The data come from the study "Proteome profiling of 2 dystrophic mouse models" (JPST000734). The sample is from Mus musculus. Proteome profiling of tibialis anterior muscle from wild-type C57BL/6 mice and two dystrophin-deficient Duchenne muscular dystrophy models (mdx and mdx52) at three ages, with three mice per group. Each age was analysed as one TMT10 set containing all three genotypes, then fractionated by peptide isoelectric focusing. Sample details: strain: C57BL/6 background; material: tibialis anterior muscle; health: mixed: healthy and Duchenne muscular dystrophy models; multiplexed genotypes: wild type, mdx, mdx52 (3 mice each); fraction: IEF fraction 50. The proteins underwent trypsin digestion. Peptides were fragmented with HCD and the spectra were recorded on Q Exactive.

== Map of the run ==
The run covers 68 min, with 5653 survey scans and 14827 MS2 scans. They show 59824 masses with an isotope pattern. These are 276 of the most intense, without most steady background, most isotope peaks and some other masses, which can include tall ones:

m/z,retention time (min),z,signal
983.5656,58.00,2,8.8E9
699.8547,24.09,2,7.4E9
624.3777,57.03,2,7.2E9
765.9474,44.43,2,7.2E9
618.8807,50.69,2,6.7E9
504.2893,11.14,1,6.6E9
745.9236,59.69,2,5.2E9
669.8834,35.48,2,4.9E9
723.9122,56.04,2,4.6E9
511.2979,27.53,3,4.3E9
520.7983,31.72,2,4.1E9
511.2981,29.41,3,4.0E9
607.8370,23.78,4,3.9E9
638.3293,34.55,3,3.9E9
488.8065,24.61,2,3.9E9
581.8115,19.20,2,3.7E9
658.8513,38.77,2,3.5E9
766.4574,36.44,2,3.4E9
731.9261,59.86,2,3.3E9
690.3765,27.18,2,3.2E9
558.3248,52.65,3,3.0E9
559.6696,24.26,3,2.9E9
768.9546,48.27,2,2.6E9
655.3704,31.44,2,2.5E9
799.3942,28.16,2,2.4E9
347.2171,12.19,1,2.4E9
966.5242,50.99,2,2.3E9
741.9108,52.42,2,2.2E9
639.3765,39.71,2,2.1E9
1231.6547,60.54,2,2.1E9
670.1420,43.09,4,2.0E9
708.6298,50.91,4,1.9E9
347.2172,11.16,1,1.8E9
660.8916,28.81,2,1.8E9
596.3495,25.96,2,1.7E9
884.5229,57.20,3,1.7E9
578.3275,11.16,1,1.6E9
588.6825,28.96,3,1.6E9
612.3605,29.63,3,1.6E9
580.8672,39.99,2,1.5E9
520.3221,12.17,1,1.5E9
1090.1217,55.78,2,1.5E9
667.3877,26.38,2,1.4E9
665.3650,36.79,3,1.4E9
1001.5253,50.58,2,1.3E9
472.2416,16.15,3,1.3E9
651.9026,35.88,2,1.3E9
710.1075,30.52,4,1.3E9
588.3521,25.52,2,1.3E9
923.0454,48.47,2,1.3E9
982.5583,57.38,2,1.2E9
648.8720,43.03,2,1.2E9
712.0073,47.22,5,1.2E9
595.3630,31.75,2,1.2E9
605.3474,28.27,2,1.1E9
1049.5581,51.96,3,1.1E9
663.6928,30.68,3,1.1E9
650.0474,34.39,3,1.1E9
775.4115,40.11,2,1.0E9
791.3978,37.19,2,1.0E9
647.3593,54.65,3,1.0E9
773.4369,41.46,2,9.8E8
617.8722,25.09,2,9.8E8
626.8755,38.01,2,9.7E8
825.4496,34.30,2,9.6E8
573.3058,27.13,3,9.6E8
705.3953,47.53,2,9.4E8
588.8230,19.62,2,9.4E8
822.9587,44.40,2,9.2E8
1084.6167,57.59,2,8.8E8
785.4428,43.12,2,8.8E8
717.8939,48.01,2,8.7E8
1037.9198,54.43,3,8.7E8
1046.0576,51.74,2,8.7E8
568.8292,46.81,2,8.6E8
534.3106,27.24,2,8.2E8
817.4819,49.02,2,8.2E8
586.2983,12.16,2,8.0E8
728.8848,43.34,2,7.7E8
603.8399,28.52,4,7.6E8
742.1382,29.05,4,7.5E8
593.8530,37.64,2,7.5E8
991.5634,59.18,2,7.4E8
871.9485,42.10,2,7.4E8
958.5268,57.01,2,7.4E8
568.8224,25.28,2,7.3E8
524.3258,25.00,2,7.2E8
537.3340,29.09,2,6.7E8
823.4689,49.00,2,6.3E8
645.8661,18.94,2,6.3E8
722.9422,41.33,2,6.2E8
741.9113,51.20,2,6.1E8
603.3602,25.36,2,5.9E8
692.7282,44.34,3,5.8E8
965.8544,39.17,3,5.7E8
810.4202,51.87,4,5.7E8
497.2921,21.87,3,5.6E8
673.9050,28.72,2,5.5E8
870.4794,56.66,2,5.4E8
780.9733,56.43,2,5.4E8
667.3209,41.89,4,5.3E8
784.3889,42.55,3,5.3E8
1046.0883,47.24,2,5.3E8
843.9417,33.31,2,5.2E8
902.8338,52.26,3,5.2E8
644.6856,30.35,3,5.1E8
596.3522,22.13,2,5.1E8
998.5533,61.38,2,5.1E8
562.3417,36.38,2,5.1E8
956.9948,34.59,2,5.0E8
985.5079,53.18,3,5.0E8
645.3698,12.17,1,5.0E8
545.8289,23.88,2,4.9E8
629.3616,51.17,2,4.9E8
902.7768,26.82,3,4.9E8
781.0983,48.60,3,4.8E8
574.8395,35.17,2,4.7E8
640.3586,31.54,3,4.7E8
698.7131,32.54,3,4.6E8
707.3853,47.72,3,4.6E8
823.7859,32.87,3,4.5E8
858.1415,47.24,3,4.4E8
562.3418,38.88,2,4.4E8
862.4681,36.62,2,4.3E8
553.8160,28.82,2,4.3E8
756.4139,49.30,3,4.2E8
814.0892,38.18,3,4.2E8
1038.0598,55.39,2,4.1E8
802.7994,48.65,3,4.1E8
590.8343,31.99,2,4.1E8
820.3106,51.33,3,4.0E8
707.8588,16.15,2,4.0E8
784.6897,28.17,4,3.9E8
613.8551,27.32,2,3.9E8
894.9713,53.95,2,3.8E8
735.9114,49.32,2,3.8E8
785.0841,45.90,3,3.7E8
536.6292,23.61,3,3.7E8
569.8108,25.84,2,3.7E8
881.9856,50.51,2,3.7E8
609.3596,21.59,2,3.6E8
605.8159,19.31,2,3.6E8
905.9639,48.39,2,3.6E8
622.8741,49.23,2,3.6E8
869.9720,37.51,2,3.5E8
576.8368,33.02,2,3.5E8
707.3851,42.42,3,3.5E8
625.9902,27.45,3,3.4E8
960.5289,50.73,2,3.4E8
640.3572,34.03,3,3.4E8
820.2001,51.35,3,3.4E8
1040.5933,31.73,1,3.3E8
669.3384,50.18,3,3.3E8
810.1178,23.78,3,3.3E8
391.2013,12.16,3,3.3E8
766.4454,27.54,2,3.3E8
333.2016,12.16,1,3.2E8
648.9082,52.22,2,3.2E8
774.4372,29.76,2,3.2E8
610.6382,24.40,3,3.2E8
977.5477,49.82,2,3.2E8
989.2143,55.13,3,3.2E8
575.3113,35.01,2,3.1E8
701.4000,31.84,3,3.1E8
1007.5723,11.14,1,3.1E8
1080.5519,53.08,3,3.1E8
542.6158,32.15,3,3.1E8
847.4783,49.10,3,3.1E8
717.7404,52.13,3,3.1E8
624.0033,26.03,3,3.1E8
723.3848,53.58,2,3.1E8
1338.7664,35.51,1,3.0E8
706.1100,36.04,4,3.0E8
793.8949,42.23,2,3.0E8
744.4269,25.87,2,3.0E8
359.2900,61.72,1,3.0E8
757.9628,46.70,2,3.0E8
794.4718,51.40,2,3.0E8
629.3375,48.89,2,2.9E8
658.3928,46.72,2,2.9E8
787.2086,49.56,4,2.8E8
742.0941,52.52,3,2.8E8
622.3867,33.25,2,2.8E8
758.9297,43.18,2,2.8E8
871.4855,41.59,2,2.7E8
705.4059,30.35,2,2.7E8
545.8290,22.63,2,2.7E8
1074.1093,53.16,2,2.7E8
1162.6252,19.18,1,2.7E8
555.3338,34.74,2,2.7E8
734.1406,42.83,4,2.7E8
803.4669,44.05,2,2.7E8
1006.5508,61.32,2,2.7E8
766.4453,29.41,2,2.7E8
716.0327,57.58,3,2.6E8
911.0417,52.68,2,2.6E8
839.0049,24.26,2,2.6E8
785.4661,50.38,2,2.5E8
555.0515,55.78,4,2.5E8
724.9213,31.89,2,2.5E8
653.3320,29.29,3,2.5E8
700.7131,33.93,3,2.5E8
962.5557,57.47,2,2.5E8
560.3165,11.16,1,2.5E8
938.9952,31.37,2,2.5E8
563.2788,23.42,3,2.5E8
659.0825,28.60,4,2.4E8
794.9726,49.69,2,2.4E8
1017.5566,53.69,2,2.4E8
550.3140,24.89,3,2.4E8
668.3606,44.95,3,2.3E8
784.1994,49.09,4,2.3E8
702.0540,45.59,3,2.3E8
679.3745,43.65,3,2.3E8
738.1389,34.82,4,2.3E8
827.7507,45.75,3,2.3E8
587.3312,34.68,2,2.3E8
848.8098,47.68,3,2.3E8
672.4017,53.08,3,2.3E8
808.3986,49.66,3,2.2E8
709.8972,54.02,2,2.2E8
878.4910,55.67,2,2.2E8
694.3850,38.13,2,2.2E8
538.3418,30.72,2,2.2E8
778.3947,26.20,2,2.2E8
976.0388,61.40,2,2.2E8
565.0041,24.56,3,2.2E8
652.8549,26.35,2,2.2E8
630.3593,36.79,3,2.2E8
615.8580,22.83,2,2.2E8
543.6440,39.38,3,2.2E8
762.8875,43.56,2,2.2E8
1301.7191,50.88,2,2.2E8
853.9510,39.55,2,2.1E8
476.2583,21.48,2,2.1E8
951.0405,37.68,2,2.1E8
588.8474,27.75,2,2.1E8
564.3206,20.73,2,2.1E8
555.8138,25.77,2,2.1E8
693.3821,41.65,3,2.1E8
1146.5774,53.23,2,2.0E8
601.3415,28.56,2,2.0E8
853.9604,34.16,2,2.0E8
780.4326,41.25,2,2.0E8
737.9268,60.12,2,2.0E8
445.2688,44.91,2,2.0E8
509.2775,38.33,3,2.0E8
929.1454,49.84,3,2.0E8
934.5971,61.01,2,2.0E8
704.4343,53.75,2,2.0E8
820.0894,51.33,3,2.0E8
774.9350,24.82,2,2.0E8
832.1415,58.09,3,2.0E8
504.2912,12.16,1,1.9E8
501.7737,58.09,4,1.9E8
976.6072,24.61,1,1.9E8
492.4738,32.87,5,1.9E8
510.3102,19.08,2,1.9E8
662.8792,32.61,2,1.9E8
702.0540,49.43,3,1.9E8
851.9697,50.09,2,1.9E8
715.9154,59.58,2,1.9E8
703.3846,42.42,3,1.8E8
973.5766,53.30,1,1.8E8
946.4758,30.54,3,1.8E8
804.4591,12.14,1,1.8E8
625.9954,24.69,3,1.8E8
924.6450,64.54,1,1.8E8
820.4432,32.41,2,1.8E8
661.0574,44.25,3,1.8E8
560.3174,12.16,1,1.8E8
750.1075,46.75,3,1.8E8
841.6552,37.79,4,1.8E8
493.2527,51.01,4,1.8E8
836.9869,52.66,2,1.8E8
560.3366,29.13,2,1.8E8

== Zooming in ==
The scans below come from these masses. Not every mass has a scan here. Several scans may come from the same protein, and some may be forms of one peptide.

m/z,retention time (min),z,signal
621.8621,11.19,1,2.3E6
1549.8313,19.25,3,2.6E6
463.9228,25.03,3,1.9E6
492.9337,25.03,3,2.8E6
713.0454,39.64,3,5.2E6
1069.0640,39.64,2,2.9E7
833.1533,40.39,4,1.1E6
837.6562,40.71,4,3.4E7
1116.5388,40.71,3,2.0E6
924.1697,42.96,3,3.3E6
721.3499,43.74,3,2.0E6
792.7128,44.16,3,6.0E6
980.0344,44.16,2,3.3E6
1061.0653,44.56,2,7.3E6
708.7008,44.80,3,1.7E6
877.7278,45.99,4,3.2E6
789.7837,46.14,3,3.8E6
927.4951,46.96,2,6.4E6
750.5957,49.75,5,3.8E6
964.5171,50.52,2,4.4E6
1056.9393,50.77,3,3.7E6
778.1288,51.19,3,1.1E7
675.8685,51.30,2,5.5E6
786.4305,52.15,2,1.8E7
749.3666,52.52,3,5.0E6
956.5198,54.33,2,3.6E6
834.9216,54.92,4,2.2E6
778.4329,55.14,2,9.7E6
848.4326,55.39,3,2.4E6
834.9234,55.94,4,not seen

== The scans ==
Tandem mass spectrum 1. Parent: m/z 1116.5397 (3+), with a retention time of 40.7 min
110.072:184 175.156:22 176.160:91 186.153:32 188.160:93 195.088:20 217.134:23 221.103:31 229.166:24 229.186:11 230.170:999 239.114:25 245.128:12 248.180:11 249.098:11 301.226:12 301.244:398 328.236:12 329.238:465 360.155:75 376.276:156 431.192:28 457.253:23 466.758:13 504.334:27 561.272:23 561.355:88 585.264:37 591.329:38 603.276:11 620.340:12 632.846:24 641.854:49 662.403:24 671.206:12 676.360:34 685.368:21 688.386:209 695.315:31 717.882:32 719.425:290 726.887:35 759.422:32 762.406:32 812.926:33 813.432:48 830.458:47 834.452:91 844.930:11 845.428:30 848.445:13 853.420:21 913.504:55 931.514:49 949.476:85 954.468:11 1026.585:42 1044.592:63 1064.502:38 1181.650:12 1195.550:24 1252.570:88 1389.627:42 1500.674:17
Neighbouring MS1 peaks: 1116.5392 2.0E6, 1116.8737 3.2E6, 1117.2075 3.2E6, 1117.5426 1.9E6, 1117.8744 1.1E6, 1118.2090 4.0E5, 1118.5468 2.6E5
Fragment annotation: 376.276: y1, 504.334: y2, 561.355: y3, 662.403: y4, 719.425: y5, 834.452: y6, 949.476: y7, 1064.502: y8, 1195.550: y9, 1252.570: y10, 1389.627: y11, 695.315: y11++, 329.238: b1, 688.386: b4, 759.422: b5, 830.458: b6, 931.514: b7, 1044.592: b8, 1181.650: b9, 591.329: b9++, 641.854: b10++, 685.368: b11++, 844.930: b14++, 913.504: b7-H2O, 1026.585: b8-H2O, 632.846: b10-H2O++, 676.360: b11-H2O++, 726.887: b12-H2O++, 762.406: b13-H2O++, 301.244: a1, 195.088: HG internal, 217.134: PF-CO internal, 221.103: HT-H2O internal, 239.114: HT internal, 245.128: PF internal, 360.155: PFD internal, 431.192: PFDA internal, 603.276: PFDAAT internal, 110.072: Imm-H, 230.170: cleaved tag
Top hit: [TMT6plex]-VPFDAATLHTSTAM[Oxidation]AAQHGMDDDGTGQK[TMT6plex]
Confidence: almost certain, 99%
Other candidates: none in contention

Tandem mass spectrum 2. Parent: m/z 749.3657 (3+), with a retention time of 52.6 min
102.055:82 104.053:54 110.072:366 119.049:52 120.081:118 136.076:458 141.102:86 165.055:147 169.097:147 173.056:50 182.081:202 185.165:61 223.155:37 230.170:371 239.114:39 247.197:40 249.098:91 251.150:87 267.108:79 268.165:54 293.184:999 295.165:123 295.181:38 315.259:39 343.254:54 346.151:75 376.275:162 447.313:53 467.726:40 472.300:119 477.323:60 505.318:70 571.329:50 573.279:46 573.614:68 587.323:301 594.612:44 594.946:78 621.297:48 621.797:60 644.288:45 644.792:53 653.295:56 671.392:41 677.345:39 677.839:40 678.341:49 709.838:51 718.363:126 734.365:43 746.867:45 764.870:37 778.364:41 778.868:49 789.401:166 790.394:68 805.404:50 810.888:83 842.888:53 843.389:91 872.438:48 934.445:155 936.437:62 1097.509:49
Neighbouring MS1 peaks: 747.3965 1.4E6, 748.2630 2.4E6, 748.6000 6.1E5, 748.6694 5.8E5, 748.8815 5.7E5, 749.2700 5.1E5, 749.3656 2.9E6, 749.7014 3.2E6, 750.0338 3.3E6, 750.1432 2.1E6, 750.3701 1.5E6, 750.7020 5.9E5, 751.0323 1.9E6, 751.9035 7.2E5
Fragment annotation: 182.081: y1, 295.165: y2, 764.870: y13++, 343.254: b1, 472.300: b2, 587.323: b3, 718.363: b4, 789.401: b5, 936.437: b6, 653.295: b9++, 709.838: b10++, 778.364: b11++, 842.888: b12++, 872.438: b6-CH4SO, 644.288: b9-H2O++, 315.259: a1, 268.165: PAV internal, 102.055: Imm-E, 104.053: Imm-M, 110.072: Imm-H, 136.076: Imm-Y, 230.170: cleaved tag, 644.792: b9-H2O++ iso1, 778.868: b11++ iso1, 843.389: b12++ iso1
Top hit: [TMT6plex]-IEDMAM[Oxidation]MTHLHEPAVLY
Confidence: highly likely, 95%
Other candidates: [TMT6plex]-IEDMAMM[Oxidation]THLHEPAVLY [less likely, 5%]

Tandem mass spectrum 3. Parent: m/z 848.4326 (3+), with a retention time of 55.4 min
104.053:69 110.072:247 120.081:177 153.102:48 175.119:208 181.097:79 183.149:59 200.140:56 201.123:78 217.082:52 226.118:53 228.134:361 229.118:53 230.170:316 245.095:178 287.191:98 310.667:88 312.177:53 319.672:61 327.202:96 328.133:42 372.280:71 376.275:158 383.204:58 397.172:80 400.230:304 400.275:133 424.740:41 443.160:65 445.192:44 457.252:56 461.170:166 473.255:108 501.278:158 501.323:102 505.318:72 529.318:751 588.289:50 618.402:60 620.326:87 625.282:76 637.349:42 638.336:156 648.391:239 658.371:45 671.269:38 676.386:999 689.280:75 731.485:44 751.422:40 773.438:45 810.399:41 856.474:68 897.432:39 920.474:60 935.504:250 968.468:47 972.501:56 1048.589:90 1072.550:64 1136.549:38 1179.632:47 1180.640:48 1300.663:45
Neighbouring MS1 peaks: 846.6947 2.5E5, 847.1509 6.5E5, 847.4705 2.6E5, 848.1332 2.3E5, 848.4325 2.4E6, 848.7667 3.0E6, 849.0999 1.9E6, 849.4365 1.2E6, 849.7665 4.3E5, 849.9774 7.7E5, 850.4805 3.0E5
Fragment annotation: 175.119: y1, 400.230: y3, 501.278: y4, 638.336: y5, 319.672: y5++, 751.422: y6, 424.740: y7++, 935.504: y8, 1048.589: y9, 1179.632: y10, 287.191: b1, 400.275: b2, 529.318: b3, 676.386: b4, 773.438: b5, 920.474: b6, 1136.549: b8, 383.204: y3-NH3, 620.326: y5-H2O, 310.667: y5-H2O++, 658.371: b4-H2O, 856.474: b6-CH4SO, 1072.550: b8-CH4SO, 1300.663: b10-CH4SO, 372.280: a2, 501.323: a3, 648.391: a4, 201.123: LS internal, 217.082: TD internal, 226.118: PQ internal, 229.118: DL internal, 245.095: PM[Oxidation] internal, 445.192: TDLD internal, 461.170: PM[Oxidation]TD internal, 689.280: PM[Oxidation]TDLD internal, 104.053: Imm-M, 110.072: Imm-H, 120.081: Imm-F, 230.170: cleaved tag, 1180.640: y10 iso1
Top hit: [TMT6plex]-GLEFPM[Oxidation]TDLDMLSPIHTPQR
Confidence: almost certain, 99%
Other candidates: none in contention

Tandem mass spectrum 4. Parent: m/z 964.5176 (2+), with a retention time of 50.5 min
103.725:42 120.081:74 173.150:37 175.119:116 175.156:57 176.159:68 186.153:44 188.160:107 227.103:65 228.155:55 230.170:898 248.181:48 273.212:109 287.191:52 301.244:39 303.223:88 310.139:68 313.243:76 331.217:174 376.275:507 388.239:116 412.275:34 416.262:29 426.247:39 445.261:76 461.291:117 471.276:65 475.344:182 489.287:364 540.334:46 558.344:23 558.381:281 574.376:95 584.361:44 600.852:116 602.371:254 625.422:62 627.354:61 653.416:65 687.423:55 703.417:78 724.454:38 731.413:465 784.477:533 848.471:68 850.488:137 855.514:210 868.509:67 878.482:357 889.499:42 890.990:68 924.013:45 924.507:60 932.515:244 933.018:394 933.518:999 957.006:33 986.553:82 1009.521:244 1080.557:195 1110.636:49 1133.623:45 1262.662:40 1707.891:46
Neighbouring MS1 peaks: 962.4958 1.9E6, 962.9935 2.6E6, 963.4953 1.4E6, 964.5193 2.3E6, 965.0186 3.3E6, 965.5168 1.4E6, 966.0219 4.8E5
Fragment annotation: 376.275: y1, 475.344: y2, 848.471: y5, 331.217: b1, 388.239: b2, 489.287: b3, 602.371: b4, 731.413: b5, 878.482: b6, 1009.521: b7, 1080.557: b8, 558.381: y3-CH4SO, 687.423: y4-CH4SO, 784.477: y5-CH4SO, 855.514: y6-CH4SO, 986.553: y7-CH4SO, 1133.623: y8-CH4SO, 1262.662: y9-CH4SO, 471.276: b3-H2O, 584.361: b4-H2O, 303.223: a1, 461.291: a3, 574.376: a4, 703.417: a5, 850.488: a6, 932.515: parent-CH4SO++, 120.081: Imm-F, 230.170: cleaved tag, 933.018: parent-CH4SO++ iso1
Top hit: [TMT6plex]-TGTLEFMAPEM[Oxidation]VK[TMT6plex]
Confidence: almost certain, 99%
Other candidates: none in contention

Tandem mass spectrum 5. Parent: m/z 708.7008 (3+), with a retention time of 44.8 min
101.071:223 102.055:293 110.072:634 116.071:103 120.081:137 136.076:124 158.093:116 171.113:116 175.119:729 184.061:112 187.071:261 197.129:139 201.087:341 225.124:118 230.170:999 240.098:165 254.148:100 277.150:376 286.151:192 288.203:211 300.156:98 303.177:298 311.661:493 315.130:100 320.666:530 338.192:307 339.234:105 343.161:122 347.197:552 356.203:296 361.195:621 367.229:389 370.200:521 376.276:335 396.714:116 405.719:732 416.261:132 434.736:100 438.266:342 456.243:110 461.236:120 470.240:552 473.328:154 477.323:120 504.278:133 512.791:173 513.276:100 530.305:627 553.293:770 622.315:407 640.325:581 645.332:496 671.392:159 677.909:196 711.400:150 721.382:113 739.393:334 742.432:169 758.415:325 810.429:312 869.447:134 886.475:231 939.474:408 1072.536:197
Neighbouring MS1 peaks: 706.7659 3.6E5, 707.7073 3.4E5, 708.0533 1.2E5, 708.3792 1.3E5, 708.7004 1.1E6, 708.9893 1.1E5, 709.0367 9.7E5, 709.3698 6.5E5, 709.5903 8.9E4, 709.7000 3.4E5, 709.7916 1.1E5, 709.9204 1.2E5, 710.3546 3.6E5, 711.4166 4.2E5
Fragment annotation: 175.119: y1, 303.177: y2, 416.261: y3, 530.305: y4, 645.332: y5, 758.415: y6, 886.475: y7, 1072.536: y9, 367.229: b1, 438.266: b2, 553.293: b3, 277.150: b3++, 640.325: b4, 320.666: b4++, 739.393: b5, 370.200: b5++, 810.429: b6, 405.719: b6++, 939.474: b7, 470.240: b7++, 158.093: y1-NH3, 286.151: y2-NH3, 513.276: y4-NH3, 869.447: y7-NH3, 434.736: y7-H2O++, 622.315: b4-H2O, 311.661: b4-H2O++, 721.382: b5-H2O, 361.195: b5-H2O++, 396.714: b6-H2O++, 461.236: b7-H2O++, 339.234: a1, 711.400: a5, 171.113: VA internal, 187.071: AD internal, 201.087: AE internal, 300.156: VAE internal, 315.130: GEQ internal, 343.161: IDN internal, 456.243: IDNL internal, 101.071: Imm-Q, 102.055: Imm-E, 110.072: Imm-H, 230.170: cleaved tag
Top hit: [TMT6plex]-HADSVAELGEQIDNLQR
Confidence: almost certain, 99%
Other candidates: none in contention

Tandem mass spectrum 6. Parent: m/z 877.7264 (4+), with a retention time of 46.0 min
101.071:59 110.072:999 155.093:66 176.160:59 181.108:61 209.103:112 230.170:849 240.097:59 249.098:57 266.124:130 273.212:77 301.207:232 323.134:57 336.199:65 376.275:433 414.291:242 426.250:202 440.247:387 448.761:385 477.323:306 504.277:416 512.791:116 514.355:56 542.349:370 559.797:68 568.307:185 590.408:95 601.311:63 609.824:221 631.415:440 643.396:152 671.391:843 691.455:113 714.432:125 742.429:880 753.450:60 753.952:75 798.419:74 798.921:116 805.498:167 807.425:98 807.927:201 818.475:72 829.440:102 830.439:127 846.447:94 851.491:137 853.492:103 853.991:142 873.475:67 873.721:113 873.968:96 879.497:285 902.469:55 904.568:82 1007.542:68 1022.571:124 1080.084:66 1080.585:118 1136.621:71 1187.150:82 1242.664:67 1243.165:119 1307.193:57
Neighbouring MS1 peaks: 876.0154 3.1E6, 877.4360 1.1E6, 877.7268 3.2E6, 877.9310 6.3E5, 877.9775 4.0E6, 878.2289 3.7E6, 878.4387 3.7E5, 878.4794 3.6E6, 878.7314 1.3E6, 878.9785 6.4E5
Fragment annotation: 376.275: y1, 477.323: y2, 590.408: y3, 691.455: y4, 805.498: y5, 904.568: y6, 631.415: y7++, 753.450: y9++, 853.492: y11++, 1022.571: y14++, 1080.084: y15++, 1136.621: y16++, 1187.150: y17++, 301.207: b1, 414.291: b2, 542.349: b3, 671.391: b4, 742.429: b5, 440.247: b6++, 1007.542: b7, 504.277: b7++, 568.307: b8++, 1242.664: y18-NH3++, 559.797: b8-NH3++, 609.824: b9-H2O++, 273.212: a1, 514.355: a3, 643.396: a4, 714.432: a5, 873.475: parent-NH3++++, 181.108: AH-CO internal, 209.103: AH internal, 266.124: HQ internal, 101.071: Imm-Q, 110.072: Imm-H, 230.170: cleaved tag, 753.952: y9++ iso1, 853.991: y11++ iso1, 873.721: parent-NH3++++ iso1, 873.968: parent-NH3++++ iso2, 1080.585: y15++ iso1, 1243.165: y18-NH3++ iso1
Top hit: [TMT6plex]-ALQEAHQQTLDD[Dehydrated]LQAEEDK[TMT6plex]VNTLTK[TMT6plex]
Confidence: more likely than not, 70%
Other candidates: [TMT6plex]-ALQEAHQQTLD[Dehydrated]DLQAEEDK[TMT6plex]VNTLTK[TMT6plex] [less likely, 10%]; something unlisted [less likely, 20%]

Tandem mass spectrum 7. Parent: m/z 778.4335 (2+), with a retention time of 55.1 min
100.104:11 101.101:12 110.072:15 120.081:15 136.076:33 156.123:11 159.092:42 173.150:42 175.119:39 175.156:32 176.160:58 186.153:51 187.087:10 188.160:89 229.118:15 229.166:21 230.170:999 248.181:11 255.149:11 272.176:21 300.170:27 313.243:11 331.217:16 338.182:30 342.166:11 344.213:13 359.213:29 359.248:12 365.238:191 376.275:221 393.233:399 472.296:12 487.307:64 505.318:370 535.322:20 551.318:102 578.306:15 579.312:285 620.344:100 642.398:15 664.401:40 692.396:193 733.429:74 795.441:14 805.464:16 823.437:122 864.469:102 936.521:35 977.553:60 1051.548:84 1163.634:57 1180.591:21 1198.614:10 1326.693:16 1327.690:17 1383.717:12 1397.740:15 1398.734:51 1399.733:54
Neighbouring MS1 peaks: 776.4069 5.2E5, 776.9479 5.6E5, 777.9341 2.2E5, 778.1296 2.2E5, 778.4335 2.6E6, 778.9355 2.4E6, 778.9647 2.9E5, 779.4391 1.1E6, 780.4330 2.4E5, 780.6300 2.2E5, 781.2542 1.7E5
Fragment annotation: 376.275: y1, 505.318: y2, 620.344: y3, 733.429: y4, 864.469: y5, 977.553: y6, 1163.634: y7, 393.233: b1, 579.312: b2, 692.396: b3, 823.437: b4, 936.521: b5, 1051.548: b6, 1180.591: b7, 359.248: y1-NH3, 487.307: y2-H2O, 365.238: a1, 551.318: a2, 664.401: a3, 795.441: a4, 229.118: LD internal, 272.176: WL-CO internal, 300.170: WL internal, 136.076: Imm-Y, 159.092: Imm-W, 230.170: cleaved tag
Top hit: [TMT6plex]-YWLMLDEK[TMT6plex]
Confidence: almost certain, 99%
Other candidates: none in contention

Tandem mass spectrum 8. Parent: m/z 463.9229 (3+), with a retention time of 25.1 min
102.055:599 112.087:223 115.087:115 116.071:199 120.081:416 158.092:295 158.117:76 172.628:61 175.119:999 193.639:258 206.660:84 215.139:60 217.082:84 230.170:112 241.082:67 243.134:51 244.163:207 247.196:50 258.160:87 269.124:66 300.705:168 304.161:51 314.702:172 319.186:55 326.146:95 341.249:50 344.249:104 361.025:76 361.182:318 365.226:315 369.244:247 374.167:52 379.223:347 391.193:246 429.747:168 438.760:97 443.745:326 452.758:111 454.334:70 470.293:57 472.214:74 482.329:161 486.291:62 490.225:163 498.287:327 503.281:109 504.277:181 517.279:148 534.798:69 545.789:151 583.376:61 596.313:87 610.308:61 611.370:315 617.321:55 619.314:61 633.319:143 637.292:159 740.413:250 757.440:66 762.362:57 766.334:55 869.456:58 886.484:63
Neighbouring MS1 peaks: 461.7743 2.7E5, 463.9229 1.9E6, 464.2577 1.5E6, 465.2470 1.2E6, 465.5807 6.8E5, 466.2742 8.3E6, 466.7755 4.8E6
Fragment annotation: 175.119: y1, 304.161: y2, 391.193: y3, 504.277: y4, 633.319: y5, 762.362: y6, 193.639: b1++, 258.160: b2++, 314.702: b3++, 757.440: b4, 379.223: b4++, 886.484: b5, 443.745: b5++, 158.092: y1-NH3, 374.167: y3-NH3, 498.287: b2-NH3, 611.370: b3-NH3, 740.413: b4-NH3, 869.456: b5-NH3, 534.798: b7-H2O++, 215.139: EL-CO internal, 217.082: SE internal, 243.134: EL internal, 102.055: Imm-E, 112.087: Imm-R-NH3, 230.170: cleaved tag
Top hit: [TMT6plex]-RELEELSER
Confidence: about even, 50%
Other candidates: [TMT6plex]-RELEEISER [about even, 50%]

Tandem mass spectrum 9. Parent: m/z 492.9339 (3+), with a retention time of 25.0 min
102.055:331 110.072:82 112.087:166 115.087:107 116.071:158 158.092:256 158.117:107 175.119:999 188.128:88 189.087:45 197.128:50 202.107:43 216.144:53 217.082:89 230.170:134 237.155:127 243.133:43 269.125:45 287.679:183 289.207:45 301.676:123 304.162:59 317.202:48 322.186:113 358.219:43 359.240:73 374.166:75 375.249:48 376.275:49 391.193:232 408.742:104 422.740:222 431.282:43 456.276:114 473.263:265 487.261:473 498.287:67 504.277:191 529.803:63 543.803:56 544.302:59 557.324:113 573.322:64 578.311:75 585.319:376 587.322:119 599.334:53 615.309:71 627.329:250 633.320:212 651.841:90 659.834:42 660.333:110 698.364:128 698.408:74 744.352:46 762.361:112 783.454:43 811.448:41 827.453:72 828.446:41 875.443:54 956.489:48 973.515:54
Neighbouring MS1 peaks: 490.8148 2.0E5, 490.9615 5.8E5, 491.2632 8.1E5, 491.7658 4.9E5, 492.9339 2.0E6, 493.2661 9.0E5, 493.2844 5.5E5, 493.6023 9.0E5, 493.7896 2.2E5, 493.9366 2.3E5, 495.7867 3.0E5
Fragment annotation: 175.119: y1, 304.162: y2, 391.193: y3, 504.277: y4, 633.320: y5, 762.361: y6, 875.443: y7, 317.202: b1, 237.155: b2++, 301.676: b3++, 358.219: b4++, 422.740: b5++, 973.515: b6, 487.261: b6++, 543.803: b7++, 587.322: b8++, 651.841: b9++, 158.092: y1-NH3, 374.166: y3-NH3, 615.309: y5-H2O, 744.352: y6-H2O, 456.276: b2-NH3, 585.319: b3-NH3, 698.408: b4-NH3, 827.453: b5-NH3, 956.489: b6-NH3, 578.311: b8-H2O++, 289.207: a1, 189.087: SE-CO internal, 217.082: SE internal, 243.133: EL internal, 102.055: Imm-E, 112.087: Imm-R-NH3, 230.170: cleaved tag, 544.302: b7++ iso1
Top hit: [TMT6plex]-SRELEEISER
Confidence: almost certain, 99%
Other candidates: none in contention

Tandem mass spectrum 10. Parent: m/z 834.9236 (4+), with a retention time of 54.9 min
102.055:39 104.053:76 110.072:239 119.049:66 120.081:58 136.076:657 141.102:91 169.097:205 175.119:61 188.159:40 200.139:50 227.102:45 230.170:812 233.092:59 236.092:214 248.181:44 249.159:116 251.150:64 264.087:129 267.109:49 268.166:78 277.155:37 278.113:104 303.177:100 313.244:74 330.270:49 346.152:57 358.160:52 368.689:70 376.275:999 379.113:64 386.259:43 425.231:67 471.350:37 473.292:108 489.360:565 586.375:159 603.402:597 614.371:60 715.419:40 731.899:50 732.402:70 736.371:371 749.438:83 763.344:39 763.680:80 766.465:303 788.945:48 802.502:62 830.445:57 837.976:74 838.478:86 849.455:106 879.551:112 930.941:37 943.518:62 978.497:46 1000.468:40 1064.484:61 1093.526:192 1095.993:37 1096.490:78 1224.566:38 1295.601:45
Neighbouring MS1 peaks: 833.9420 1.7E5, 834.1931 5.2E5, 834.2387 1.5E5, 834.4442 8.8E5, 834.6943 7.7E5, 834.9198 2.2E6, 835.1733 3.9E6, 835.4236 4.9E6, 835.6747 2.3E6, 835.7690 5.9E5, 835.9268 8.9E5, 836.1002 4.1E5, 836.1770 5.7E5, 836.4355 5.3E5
Fragment annotation: 376.275: y1, 489.360: y2, 603.402: y3, 766.465: y4, 879.551: y5, 736.371: b3, 368.689: b3++, 849.455: b4, 425.231: b4++, 978.497: b5, 1093.526: b6, 1224.566: b7, 1295.601: b8, 1095.993: b15++, 763.344: b16+++, 471.350: y2-H2O, 586.375: y3-NH3, 749.438: y4-NH3, 141.102: PA-CO internal, 169.097: PA internal, 227.102: EP internal, 249.159: LY-CO internal, 251.150: HL internal, 267.109: HE internal, 268.166: PAV internal, 277.155: LY internal, 278.113: YN internal, 358.160: IED internal, 102.055: Imm-E, 104.053: Imm-M, 110.072: Imm-H, 136.076: Imm-Y, 230.170: cleaved tag, 763.680: b16+++ iso1, 1096.490: b15++ iso1
Top hit: [TMT6plex]-YDK[Succinyl]IEDMAMM[Oxidation]THLHEPAVLYNLK[TMT6plex]
Confidence: about even, 40%
Other candidates: [TMT6plex]-YDK[Succinyl]IEDMAM[Oxidation]MTHLHEPAVLYNLK[TMT6plex] [about even, 40%]; something unlisted [less likely, 20%]

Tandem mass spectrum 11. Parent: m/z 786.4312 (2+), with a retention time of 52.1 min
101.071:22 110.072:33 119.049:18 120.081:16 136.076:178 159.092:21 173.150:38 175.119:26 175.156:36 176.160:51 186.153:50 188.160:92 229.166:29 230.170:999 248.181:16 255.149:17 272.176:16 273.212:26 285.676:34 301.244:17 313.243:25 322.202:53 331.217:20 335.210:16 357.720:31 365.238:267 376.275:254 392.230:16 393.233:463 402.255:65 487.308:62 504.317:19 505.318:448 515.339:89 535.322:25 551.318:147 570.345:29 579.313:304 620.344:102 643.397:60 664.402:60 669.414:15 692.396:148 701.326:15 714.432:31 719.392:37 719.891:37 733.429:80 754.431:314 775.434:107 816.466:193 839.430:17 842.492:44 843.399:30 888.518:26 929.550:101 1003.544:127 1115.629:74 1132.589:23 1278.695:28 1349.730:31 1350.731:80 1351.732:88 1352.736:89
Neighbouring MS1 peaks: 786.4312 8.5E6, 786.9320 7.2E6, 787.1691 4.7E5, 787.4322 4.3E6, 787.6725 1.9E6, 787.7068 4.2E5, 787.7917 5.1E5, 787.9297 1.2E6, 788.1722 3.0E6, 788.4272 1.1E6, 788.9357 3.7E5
Compared with scan 7, the neutral mass is about 16.00 Da heavier. The peaks in common include scan 7's b1, b2, b3, y1, y2, y3 and y4. Moved by the same mass: that scan's b4 to 839.430.
Fragment annotation: 376.275: y1, 505.318: y2, 620.344: y3, 733.429: y4, 393.233: b1, 579.313: b2, 692.396: b3, 839.430: b4, 487.308: y2-H2O, 816.466: y5-CH4SO, 929.550: y6-CH4SO, 1115.629: y7-CH4SO, 775.434: b4-CH4SO, 888.518: b5-CH4SO, 1003.544: b6-CH4SO, 1132.589: b7-CH4SO, 365.238: a1, 551.318: a2, 664.402: a3, 754.431: parent-CH4SO++, 136.076: Imm-Y, 159.092: Imm-W, 230.170: cleaved tag
Top hit: [TMT6plex]-YWLM[Oxidation]LDEK[TMT6plex]
Confidence: almost certain, 99%
Other candidates: none in contention

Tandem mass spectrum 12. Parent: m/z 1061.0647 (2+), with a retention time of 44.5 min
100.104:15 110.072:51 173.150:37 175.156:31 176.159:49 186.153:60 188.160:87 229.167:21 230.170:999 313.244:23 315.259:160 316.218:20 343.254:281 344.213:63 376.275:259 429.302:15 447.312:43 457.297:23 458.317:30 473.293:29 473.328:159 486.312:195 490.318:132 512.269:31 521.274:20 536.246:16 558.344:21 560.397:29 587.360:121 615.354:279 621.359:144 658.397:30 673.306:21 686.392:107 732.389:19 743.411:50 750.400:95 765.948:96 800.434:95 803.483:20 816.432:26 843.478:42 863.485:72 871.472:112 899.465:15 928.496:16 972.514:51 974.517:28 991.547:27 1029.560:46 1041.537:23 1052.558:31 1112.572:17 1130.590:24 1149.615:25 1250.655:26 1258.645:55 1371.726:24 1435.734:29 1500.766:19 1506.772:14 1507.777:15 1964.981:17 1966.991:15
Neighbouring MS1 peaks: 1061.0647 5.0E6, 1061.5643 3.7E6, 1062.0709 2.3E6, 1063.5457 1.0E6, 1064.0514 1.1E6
Fragment annotation: 376.275: y1, 490.318: y2, 621.359: y3, 750.400: y4, 863.485: y5, 991.547: y6, 1149.615: y8, 1250.655: y9, 1435.734: y12, 1506.772: y13, 343.254: b1, 486.312: b2, 615.354: b3, 686.392: b4, 743.411: b5, 800.434: b6, 871.472: b7, 972.514: b8, 1130.590: b10, 1258.645: b11, 1371.726: b12, 1500.766: b13, 473.293: y2-NH3, 732.389: y4-H2O, 974.517: y6-NH3, 1041.537: b9-H2O, 1112.572: b10-H2O, 315.259: a1, 458.317: a2, 587.360: a3, 658.397: a4, 843.478: a7, 1052.558: parent-NH3++, 230.170: cleaved tag, 1507.777: y13 iso1
Top hit: [TMT6plex]-LE[Methyl]EAGGATSAQIEMNK[TMT6plex]
Confidence: highly likely, 90%
Other candidates: none in contention

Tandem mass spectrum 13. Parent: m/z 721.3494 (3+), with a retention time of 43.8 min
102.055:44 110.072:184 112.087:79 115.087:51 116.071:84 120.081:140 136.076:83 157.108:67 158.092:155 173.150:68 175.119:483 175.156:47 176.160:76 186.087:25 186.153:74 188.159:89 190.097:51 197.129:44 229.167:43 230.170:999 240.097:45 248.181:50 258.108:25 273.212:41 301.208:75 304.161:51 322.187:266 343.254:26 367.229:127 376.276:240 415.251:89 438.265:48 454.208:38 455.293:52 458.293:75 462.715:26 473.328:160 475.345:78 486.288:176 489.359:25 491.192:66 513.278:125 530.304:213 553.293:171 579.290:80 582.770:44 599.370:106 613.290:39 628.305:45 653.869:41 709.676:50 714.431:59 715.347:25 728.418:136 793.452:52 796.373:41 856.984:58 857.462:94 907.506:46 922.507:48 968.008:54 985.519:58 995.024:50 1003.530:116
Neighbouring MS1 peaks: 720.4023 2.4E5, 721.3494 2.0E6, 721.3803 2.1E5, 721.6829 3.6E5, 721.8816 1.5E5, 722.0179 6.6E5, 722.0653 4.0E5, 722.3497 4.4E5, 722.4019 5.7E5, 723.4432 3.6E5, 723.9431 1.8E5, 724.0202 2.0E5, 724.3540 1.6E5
Fragment annotation: 175.119: y1, 530.304: y4, 462.715: y7++, 367.229: b1, 438.265: b2, 553.293: b3, 157.108: y1-H2O, 158.092: y1-NH3, 513.278: y4-NH3, 715.347: parent-H2O+++, 102.055: Imm-E, 110.072: Imm-H, 112.087: Imm-R-NH3, 230.170: cleaved tag
Top hit: [TMT6plex]-HADSVAELGEQIDNLQR with a calcium ion in place of two protons (+37.947 Da); the site is not settled
Confidence: about even, 40%
Other candidates: something unlisted [about even, 60%]

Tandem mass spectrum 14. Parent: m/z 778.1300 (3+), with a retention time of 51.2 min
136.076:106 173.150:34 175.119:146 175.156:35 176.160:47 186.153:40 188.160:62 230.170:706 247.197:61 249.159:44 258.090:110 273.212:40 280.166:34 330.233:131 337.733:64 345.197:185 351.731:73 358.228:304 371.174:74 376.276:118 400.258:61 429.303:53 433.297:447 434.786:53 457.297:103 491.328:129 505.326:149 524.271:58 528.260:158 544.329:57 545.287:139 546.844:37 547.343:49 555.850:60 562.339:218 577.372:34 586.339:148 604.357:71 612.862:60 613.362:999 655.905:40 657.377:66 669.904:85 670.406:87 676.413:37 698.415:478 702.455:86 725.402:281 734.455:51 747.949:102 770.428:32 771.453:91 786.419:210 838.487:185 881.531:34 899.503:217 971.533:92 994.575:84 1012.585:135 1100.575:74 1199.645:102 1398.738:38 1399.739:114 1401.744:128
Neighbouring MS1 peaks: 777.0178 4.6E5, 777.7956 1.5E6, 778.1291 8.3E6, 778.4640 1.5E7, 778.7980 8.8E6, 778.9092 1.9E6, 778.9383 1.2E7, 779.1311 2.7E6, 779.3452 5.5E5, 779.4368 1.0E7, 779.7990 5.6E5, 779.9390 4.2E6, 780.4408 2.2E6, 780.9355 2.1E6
Fragment annotation: 376.276: y1, 433.297: y2, 562.339: y3, 725.402: y4, 838.487: y5, 994.575: y7, 345.197: b1, 702.455: b2, 351.731: b2++, 400.258: b3++, 505.326: b5++, 555.850: b6++, 613.362: b7++, 669.904: b8++, 698.415: b9++, 747.949: b10++, 544.329: y3-H2O, 546.844: b6-H2O++, 604.357: b7-H2O++, 524.271: PPLTD internal, 136.076: Imm-Y, 230.170: cleaved tag, 547.343: b6-H2O++ iso1, 670.406: b8++ iso1
Top hit: [TMT6plex]-DK[TMT6plex]PPLTDIGVLYEGK[TMT6plex]
Confidence: almost certain, 99%
Other candidates: none in contention

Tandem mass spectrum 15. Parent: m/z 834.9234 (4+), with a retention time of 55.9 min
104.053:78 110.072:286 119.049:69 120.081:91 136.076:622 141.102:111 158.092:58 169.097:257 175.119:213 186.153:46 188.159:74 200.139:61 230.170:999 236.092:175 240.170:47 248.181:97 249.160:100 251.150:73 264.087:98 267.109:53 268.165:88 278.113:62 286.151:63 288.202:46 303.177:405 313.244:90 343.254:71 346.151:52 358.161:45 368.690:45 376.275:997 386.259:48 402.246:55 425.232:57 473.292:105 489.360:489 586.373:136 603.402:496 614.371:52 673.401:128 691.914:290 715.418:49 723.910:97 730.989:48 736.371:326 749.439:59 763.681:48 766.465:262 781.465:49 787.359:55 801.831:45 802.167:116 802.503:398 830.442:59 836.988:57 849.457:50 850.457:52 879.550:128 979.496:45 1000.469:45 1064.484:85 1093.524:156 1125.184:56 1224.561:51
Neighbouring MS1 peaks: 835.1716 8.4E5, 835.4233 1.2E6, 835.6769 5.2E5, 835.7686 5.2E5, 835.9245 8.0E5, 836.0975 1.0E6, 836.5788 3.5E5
Fragment annotation: 376.275: y1, 489.360: y2, 603.402: y3, 766.465: y4, 879.550: y5, 736.371: b3, 368.690: b3++, 849.457: b4, 425.232: b4++, 1093.524: b6, 1224.561: b7, 730.989: b15+++, 586.373: y3-NH3, 749.439: y4-NH3, 141.102: PA-CO internal, 169.097: PA internal, 251.150: HL internal, 267.109: HE internal, 268.165: PAV internal, 278.113: YN internal, 358.161: IED internal, 104.053: Imm-M, 110.072: Imm-H, 136.076: Imm-Y, 230.170: cleaved tag, 850.457: b4 iso1
Top hit: [TMT6plex]-YDK[Succinyl]IEDMAM[Oxidation]MTHLHEPAVLYNLK[TMT6plex]
Confidence: about even, 40%
Other candidates: [TMT6plex]-YDK[Succinyl]IEDMAMM[Oxidation]THLHEPAVLYNLK[TMT6plex] [less likely, 35%]; [TMT6plex]-YDK[Succinyl]IEDM[Oxidation]AMMTHLHEPAVLYNLK[TMT6plex] [less likely, 5%]; something unlisted [less likely, 20%]

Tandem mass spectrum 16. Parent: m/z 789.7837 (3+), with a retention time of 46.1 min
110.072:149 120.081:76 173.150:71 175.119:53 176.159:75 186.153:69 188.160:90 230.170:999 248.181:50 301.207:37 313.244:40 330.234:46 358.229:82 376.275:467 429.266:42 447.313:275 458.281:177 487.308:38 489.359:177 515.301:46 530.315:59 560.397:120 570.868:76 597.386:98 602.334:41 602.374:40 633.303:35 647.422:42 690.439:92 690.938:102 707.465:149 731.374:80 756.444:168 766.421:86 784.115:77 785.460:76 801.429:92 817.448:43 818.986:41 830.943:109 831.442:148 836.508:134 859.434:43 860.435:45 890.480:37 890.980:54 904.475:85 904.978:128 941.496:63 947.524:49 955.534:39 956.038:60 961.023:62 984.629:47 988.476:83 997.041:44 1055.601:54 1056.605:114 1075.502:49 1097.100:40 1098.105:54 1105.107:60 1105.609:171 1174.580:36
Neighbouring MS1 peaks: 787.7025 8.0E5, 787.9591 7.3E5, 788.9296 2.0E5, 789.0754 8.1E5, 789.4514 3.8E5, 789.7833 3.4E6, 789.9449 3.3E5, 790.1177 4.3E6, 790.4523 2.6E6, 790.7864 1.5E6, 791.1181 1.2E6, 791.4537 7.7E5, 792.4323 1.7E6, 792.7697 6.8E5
Fragment annotation: 376.275: y1, 447.313: y2, 560.397: y3, 707.465: y4, 836.508: y5, 597.386: y6++, 690.439: y8++, 818.986: y10++, 955.534: y13++, 458.281: b1, 515.301: b2, 602.334: b3, 731.374: b4, 859.434: b5, 988.476: b6, 1075.502: b7, 1174.580: b8, 766.421: b9++, 830.943: b10++, 904.475: b11++, 961.023: b12++, 487.308: a2, 831.442: a5, 784.115: parent-NH3+++, 120.081: Imm-F, 230.170: cleaved tag, 690.938: y8++ iso1, 860.435: b5 iso1, 904.978: b11++ iso1, 956.038: y13++ iso1
Top hit: [TMT6plex]-K[Succinyl]GSEQESVK[TMT6plex]EFLAK[TMT6plex]
Confidence: highly likely, 90%
Other candidates: none in contention

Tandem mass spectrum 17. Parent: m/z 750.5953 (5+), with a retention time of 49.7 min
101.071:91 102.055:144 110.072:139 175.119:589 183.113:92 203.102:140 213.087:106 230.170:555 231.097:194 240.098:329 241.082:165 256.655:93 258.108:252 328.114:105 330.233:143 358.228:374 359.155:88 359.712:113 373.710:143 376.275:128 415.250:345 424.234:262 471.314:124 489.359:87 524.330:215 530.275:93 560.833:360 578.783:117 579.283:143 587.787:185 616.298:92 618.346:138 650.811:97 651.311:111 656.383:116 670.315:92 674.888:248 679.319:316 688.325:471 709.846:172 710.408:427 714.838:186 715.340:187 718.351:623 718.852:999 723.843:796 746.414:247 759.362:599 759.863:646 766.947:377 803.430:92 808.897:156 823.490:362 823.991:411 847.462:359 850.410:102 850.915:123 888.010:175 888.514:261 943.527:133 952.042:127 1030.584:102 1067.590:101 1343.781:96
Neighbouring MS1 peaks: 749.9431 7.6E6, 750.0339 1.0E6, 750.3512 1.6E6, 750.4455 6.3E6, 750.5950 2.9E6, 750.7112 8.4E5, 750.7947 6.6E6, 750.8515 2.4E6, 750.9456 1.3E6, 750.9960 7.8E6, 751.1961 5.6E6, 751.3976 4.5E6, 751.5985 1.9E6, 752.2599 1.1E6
Fragment annotation: 175.119: y1, 524.330: y4, 560.833: y9++, 618.346: y10++, 674.888: y11++, 710.408: y12++, 766.947: y13++, 823.490: y14++, 888.010: y15++, 952.042: y16++, 358.228: b1, 415.250: b2, 746.414: b5, 373.710: b5++, 847.462: b6, 424.234: b6++, 530.275: b8++, 587.787: b9++, 616.298: b10++, 688.325: b12++, 723.843: b13++, 759.362: b14++, 808.897: b15++, 888.514: y7-H2O, 943.527: y16-NH3++, 578.783: b9-H2O++, 650.811: b11-H2O++, 679.319: b12-H2O++, 714.838: b13-H2O++, 850.410: b16-H2O++, 850.915: b16-NH3++, 330.233: a1, 203.102: TE-CO internal, 213.087: PD internal, 231.097: TE internal, 240.098: EQ-H2O internal, 258.108: EQ internal, 328.114: PDD internal, 359.155: TEQ internal, 101.071: Imm-Q, 102.055: Imm-E, 110.072: Imm-H, 230.170: cleaved tag, 579.283: b9-H2O++ iso1, 651.311: b11-H2O++ iso1, 715.340: b13-H2O++ iso1, 759.863: b14++ iso1, 823.991: y14++ iso1
Top hit: [TMT6plex]-QGPPHTPDDGSGAAVTEQELLALDTIRPEHVLR
Confidence: almost certain, 99%
Other candidates: none in contention

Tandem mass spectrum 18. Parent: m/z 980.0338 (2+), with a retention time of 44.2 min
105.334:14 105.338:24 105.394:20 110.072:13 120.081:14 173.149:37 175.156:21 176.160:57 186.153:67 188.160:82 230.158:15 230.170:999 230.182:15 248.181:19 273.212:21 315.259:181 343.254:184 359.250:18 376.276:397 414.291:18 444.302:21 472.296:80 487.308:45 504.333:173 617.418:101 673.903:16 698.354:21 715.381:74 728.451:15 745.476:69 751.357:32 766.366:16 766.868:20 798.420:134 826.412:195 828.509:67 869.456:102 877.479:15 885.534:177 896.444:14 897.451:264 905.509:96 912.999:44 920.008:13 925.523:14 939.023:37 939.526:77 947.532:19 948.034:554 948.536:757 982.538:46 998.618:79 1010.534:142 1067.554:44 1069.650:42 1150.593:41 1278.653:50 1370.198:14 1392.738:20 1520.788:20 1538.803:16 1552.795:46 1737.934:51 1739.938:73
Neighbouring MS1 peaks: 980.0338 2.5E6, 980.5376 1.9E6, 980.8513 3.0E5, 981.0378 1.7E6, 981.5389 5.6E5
Fragment annotation: 376.276: y1, 504.333: y2, 617.418: y3, 745.476: y4, 343.254: b1, 472.296: b2, 698.354: b4, 826.412: b5, 897.451: b6, 1010.534: b7, 1067.554: b8, 359.250: y1-NH3, 487.308: y2-NH3, 728.451: y4-NH3, 828.509: y5-CH4SO, 885.534: y6-CH4SO, 998.618: y7-CH4SO, 1069.650: y8-CH4SO, 1150.593: b9-CH4SO, 1278.653: b10-CH4SO, 315.259: a1, 444.302: a2, 798.420: a5, 869.456: a6, 982.538: a7, 948.034: parent-CH4SO++, 230.170: cleaved tag, 948.536: parent-CH4SO++ iso1
Top hit: [TMT6plex]-IED[Dehydrated]EQALGM[Oxidation]QLQK[TMT6plex]
Confidence: highly likely, 85%
Other candidates: [TMT6plex]-IEDE[Dehydrated]QALGM[Oxidation]QLQK[TMT6plex] [less likely, 5%]

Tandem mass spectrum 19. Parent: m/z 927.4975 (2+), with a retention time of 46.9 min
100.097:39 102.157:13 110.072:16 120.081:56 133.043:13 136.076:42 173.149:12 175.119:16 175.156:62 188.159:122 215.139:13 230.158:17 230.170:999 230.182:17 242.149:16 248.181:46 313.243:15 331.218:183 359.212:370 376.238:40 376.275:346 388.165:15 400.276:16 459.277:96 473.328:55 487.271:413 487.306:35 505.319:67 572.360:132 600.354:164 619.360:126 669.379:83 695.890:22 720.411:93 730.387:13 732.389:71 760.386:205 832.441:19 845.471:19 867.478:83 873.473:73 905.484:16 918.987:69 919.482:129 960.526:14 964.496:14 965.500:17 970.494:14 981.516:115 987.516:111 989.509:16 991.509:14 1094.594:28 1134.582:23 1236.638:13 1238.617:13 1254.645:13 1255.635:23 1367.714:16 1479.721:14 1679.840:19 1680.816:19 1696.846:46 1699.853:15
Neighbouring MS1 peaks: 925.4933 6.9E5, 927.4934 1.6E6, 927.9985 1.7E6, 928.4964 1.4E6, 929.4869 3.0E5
Fragment annotation: 376.275: y1, 505.319: y2, 619.360: y3, 720.411: y4, 867.478: y5, 981.516: y6, 1094.594: y7, 1254.645: y8, 1367.714: y9, 359.212: b1, 487.271: b2, 600.354: b3, 760.386: b4, 873.473: b5, 987.516: b6, 1134.582: b7, 487.306: y2-H2O, 964.496: y6-NH3, 1236.638: y8-H2O, 970.494: b6-NH3, 331.218: a1, 459.277: a2, 572.360: a3, 732.389: a4, 845.471: a5, 918.987: parent-NH3++, 242.149: QL internal, 388.165: C[Carbamidomethyl]IN internal, 120.081: Imm-F, 133.043: Imm-C(cam), 230.170: cleaved tag, 919.482: parent-NH3++ iso1
Top hit: [TMT6plex]-EQLC[Carbamidomethyl]INFTNEK[TMT6plex]
Confidence: almost certain, 99%
Other candidates: none in contention

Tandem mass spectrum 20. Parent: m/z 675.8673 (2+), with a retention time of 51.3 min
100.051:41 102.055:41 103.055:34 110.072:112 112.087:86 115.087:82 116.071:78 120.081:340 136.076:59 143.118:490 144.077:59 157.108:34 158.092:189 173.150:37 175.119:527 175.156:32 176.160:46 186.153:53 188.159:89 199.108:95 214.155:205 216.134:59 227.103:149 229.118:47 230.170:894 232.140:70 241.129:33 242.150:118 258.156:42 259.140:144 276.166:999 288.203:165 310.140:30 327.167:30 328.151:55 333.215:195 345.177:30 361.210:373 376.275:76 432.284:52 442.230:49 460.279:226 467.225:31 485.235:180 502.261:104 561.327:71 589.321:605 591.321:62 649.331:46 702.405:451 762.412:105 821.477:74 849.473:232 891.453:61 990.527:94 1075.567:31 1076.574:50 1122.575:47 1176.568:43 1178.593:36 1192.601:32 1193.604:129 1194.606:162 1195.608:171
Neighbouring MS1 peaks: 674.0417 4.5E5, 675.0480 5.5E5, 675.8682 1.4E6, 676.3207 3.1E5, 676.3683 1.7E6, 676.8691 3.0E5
Fragment annotation: 175.119: y1, 276.166: y2, 502.261: y4, 649.331: y5, 762.412: y6, 891.453: y7, 990.527: y8, 361.210: b1, 460.279: b2, 589.321: b3, 702.405: b4, 849.473: b5, 1075.567: b7, 157.108: y1-H2O, 158.092: y1-NH3, 258.156: y2-H2O, 259.140: y2-NH3, 485.235: y4-NH3, 333.215: a1, 432.284: a2, 561.327: a3, 821.477: a5, 199.108: PE-CO internal, 227.103: PE internal, 229.118: VE internal, 310.140: PET-H2O internal, 328.151: PET internal, 102.055: Imm-E, 112.087: Imm-R-NH3, 120.081: Imm-F, 230.170: cleaved tag
Top hit: [TMT6plex]-MVELFPETR
Confidence: almost certain, 99%
Other candidates: none in contention

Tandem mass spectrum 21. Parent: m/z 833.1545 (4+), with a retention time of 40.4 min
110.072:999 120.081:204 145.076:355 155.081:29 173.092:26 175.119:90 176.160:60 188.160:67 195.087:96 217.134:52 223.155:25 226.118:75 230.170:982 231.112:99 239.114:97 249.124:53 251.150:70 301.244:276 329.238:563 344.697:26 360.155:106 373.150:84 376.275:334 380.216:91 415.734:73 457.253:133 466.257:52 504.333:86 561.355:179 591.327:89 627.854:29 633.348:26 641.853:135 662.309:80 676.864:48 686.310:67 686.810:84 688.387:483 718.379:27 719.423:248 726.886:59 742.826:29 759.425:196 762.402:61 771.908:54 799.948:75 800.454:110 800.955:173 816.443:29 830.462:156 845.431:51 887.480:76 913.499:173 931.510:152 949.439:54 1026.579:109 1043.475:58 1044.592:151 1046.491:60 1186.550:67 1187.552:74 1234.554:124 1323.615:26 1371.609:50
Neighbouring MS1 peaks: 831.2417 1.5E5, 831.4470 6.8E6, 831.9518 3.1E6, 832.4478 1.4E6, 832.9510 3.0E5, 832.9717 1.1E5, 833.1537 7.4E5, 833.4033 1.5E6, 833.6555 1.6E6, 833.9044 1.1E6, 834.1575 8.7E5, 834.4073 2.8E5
Against scan 1, this peptide measures about 18.01 Da lighter. Recurring here: that scan's b7, b8, b9++, b10++, y1, y2, y3 and y5. Shifted by that mass, divided by the ion's charge: that scan's y6 to 816.443, y8 to 1046.491, y10 to 1234.554, y11 to 1371.609, y11++ to 686.310.
Fragment annotation: 376.275: y1, 504.333: y2, 561.355: y3, 719.423: y5, 816.443: y6, 1046.491: y8, 1234.554: y10, 1371.609: y11, 686.310: y11++, 329.238: b1, 688.387: b4, 759.425: b5, 830.462: b6, 931.510: b7, 1044.592: b8, 591.327: b9++, 641.853: b10++, 913.499: b7-H2O, 1026.579: b8-H2O, 726.886: b12-H2O++, 762.402: b13-H2O++, 301.244: a1, 155.081: AT-H2O internal, 173.092: AT internal, 195.087: HG internal, 223.155: LH-CO internal, 239.114: HT internal, 251.150: LH internal, 360.155: PFD internal, 110.072: Imm-H, 120.081: Imm-F, 230.170: cleaved tag, 686.810: y11++ iso1
Top hit: [TMT6plex]-VPFDAATLHTSTAM[Oxidation]AAQHGMDDD[Dehydrated]GTGQK[TMT6plex]
Confidence: about even, 55%
Other candidates: [TMT6plex]-VPFDAATLHTSTAM[Oxidation]AAQHGMD[Dehydrated]DDGTGQK[TMT6plex] [less likely, 15%]; [TMT6plex]-VPFDAATLHTSTAM[Oxidation]AAQHGMDD[Dehydrated]DGTGQK[TMT6plex] [less likely, 15%]

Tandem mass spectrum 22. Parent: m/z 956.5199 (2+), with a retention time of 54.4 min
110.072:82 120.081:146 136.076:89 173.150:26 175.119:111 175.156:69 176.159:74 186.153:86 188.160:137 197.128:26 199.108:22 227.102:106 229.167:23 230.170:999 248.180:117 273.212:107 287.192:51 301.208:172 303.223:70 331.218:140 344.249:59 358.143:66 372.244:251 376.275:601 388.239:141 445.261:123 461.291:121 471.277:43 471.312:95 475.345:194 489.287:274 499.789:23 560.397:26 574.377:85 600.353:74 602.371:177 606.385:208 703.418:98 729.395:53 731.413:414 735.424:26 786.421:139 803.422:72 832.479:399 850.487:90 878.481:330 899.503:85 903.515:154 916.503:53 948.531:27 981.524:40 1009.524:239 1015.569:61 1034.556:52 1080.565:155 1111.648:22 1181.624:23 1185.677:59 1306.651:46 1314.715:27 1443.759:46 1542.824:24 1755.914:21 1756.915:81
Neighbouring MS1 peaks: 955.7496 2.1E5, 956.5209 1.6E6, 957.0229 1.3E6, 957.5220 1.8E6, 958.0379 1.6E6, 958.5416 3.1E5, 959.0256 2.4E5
Compared with scan 4, this peptide measures about 16.00 Da lighter. The peaks in common include that scan's b3, b4, b5, b6, b7, b8, y1 and y2. Shifted by that mass: that scan's y5 to 832.479.
Fragment annotation: 376.275: y1, 475.345: y2, 606.385: y3, 735.424: y4, 832.479: y5, 903.515: y6, 1034.556: y7, 1181.624: y8, 331.218: b1, 388.239: b2, 489.287: b3, 602.371: b4, 731.413: b5, 878.481: b6, 1009.524: b7, 1080.565: b8, 1306.651: b10, 471.277: b3-H2O, 303.223: a1, 461.291: a3, 574.377: a4, 703.418: a5, 850.487: a6, 981.524: a7, 199.108: PE-CO internal, 227.102: PE internal, 358.143: PEM internal, 120.081: Imm-F, 230.170: cleaved tag
Top hit: [TMT6plex]-TGTLEFMAPEMVK[TMT6plex]
Confidence: almost certain, 99%
Other candidates: none in contention

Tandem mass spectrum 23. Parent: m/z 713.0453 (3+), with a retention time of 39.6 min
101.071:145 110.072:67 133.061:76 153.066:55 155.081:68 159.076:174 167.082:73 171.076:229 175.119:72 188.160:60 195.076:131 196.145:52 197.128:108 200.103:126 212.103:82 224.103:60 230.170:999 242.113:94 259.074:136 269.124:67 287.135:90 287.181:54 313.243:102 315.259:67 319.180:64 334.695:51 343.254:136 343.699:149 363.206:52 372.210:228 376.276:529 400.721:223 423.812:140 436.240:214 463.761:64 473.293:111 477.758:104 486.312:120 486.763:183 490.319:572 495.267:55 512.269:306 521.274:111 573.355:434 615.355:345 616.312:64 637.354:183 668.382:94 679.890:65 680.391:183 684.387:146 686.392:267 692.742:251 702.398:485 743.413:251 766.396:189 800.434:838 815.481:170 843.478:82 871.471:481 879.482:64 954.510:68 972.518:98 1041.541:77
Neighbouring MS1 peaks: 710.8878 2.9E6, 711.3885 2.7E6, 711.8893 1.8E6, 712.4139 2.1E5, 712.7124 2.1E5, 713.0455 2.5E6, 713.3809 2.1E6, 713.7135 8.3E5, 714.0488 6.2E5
Relative to scan 12, this peptide measures about 16.00 Da heavier. The peaks in common include that scan's b3, b4, b5, b6, b7, b8, y1 and y2. Shifted by that mass: that scan's y3 to 637.354, y4 to 766.396, y5 to 879.482.
Fragment annotation: 376.276: y1, 490.319: y2, 637.354: y3, 319.180: y3++, 766.396: y4, 879.482: y5, 343.254: b1, 486.312: b2, 615.355: b3, 686.392: b4, 743.413: b5, 800.434: b6, 871.471: b7, 972.518: b8, 473.293: y2-NH3, 573.355: y3-CH4SO, 287.181: y3-CH4SO++, 702.398: y4-CH4SO, 815.481: y5-CH4SO, 495.267: y6-H2O++, 668.382: b4-H2O, 954.510: b8-H2O, 1041.541: b9-H2O, 315.259: a1, 843.478: a7, 159.076: SA internal, 200.103: AQ internal, 269.124: SAQ-H2O internal, 287.135: SAQ internal, 101.071: Imm-Q, 230.170: cleaved tag
Top hit: [TMT6plex]-LE[Methyl]EAGGATSAQIEM[Oxidation]NK[TMT6plex]
Confidence: highly likely, 85%
Other candidates: something unlisted [less likely, 15%]

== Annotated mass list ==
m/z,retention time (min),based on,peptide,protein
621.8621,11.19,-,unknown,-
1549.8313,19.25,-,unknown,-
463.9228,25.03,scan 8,[TMT6plex]-RELEELSER (I or L uncertain),Myh4 (or a close relative)
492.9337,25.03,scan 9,[TMT6plex]-SRELEEISER,Myh4 (or a close relative)
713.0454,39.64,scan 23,[TMT6plex]-LE[Methyl]EAGGATSAQIEM[Oxidation]NK[TMT6plex],Myh4 (or a close relative)
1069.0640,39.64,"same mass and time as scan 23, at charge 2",[TMT6plex]-LE[Methyl]EAGGATSAQIEM[Oxidation]NK[TMT6plex],Myh4 (or a close relative)
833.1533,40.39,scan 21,[TMT6plex]-VPFDAATLHTSTAM[Oxidation]AAQHGMDDD[Dehydrated]GTGQK[TMT6plex] (site uncertain),Gsn
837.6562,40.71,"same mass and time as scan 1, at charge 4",[TMT6plex]-VPFDAATLHTSTAM[Oxidation]AAQHGMDDDGTGQK[TMT6plex],Gsn
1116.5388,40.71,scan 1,[TMT6plex]-VPFDAATLHTSTAM[Oxidation]AAQHGMDDDGTGQK[TMT6plex],Gsn
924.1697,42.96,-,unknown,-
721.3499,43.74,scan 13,"[TMT6plex]-HADSVAELGEQIDNLQR and a calcium ion in place of two protons (+37.947 Da), position not fixed by the fragments (only a guess)","Myh4 (or a close relative), if the peptide is right"
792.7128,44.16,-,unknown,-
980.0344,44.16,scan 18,[TMT6plex]-IED[Dehydrated]EQALGM[Oxidation]QLQK[TMT6plex] (site uncertain),Myh4 (or a close relative)
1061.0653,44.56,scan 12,[TMT6plex]-LE[Methyl]EAGGATSAQIEMNK[TMT6plex],Myh4 (or a close relative)
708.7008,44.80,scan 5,[TMT6plex]-HADSVAELGEQIDNLQR,Myh4 (or a close relative)
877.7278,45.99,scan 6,[TMT6plex]-ALQEAHQQTLDD[Dehydrated]LQAEEDK[TMT6plex]VNTLTK[TMT6plex] (uncertain),"Myh4 (or a close relative), if the peptide is right"
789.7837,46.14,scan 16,[TMT6plex]-K[Succinyl]GSEQESVK[TMT6plex]EFLAK[TMT6plex],Prkaca
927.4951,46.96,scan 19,[TMT6plex]-EQLC[Carbamidomethyl]INFTNEK[TMT6plex],Myh4 (or a close relative)
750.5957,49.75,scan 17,[TMT6plex]-QGPPHTPDDGSGAAVTEQELLALDTIRPEHVLR,Unc119b
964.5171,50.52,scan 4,[TMT6plex]-TGTLEFMAPEM[Oxidation]VK[TMT6plex],Speg
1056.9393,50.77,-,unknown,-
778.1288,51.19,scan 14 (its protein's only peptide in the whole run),[TMT6plex]-DK[TMT6plex]PPLTDIGVLYEGK[TMT6plex],Dennd4c (rests on one peptide)
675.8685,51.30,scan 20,[TMT6plex]-MVELFPETR,Fbxo40
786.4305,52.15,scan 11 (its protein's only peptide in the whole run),[TMT6plex]-YWLM[Oxidation]LDEK[TMT6plex],Ptges2 (rests on one peptide)
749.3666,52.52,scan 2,[TMT6plex]-IEDMAM[Oxidation]MTHLHEPAVLY (site uncertain),Myh4 (or a close relative)
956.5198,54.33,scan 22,[TMT6plex]-TGTLEFMAPEMVK[TMT6plex],Speg
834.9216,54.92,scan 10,[TMT6plex]-YDK[Succinyl]IEDMAMM[Oxidation]THLHEPAVLYNLK[TMT6plex] (site uncertain),Myh4 (or a close relative)
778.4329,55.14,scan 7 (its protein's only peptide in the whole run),[TMT6plex]-YWLMLDEK[TMT6plex],Ptges2 (rests on one peptide)
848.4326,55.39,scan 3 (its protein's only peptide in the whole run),[TMT6plex]-GLEFPM[Oxidation]TDLDMLSPIHTPQR,Tom1 (rests on one peptide)
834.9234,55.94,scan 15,[TMT6plex]-YDK[Succinyl]IEDMAM[Oxidation]MTHLHEPAVLYNLK[TMT6plex] (only a guess),"Myh4 (or a close relative), if the peptide is right"

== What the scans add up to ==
- Scans 2, 5, 8, 9, 10, 12, 18, 19 and 23: 8 peptides of Myosin-4 (Myh4, Q5SX39). These scans cover residues 85-107, 477-487, 1098-1110, 1144-1169 and 1200-1216 of its 1939 residues. Each could also come from a close relative. Scans 6, 13 and 15 may belong here too.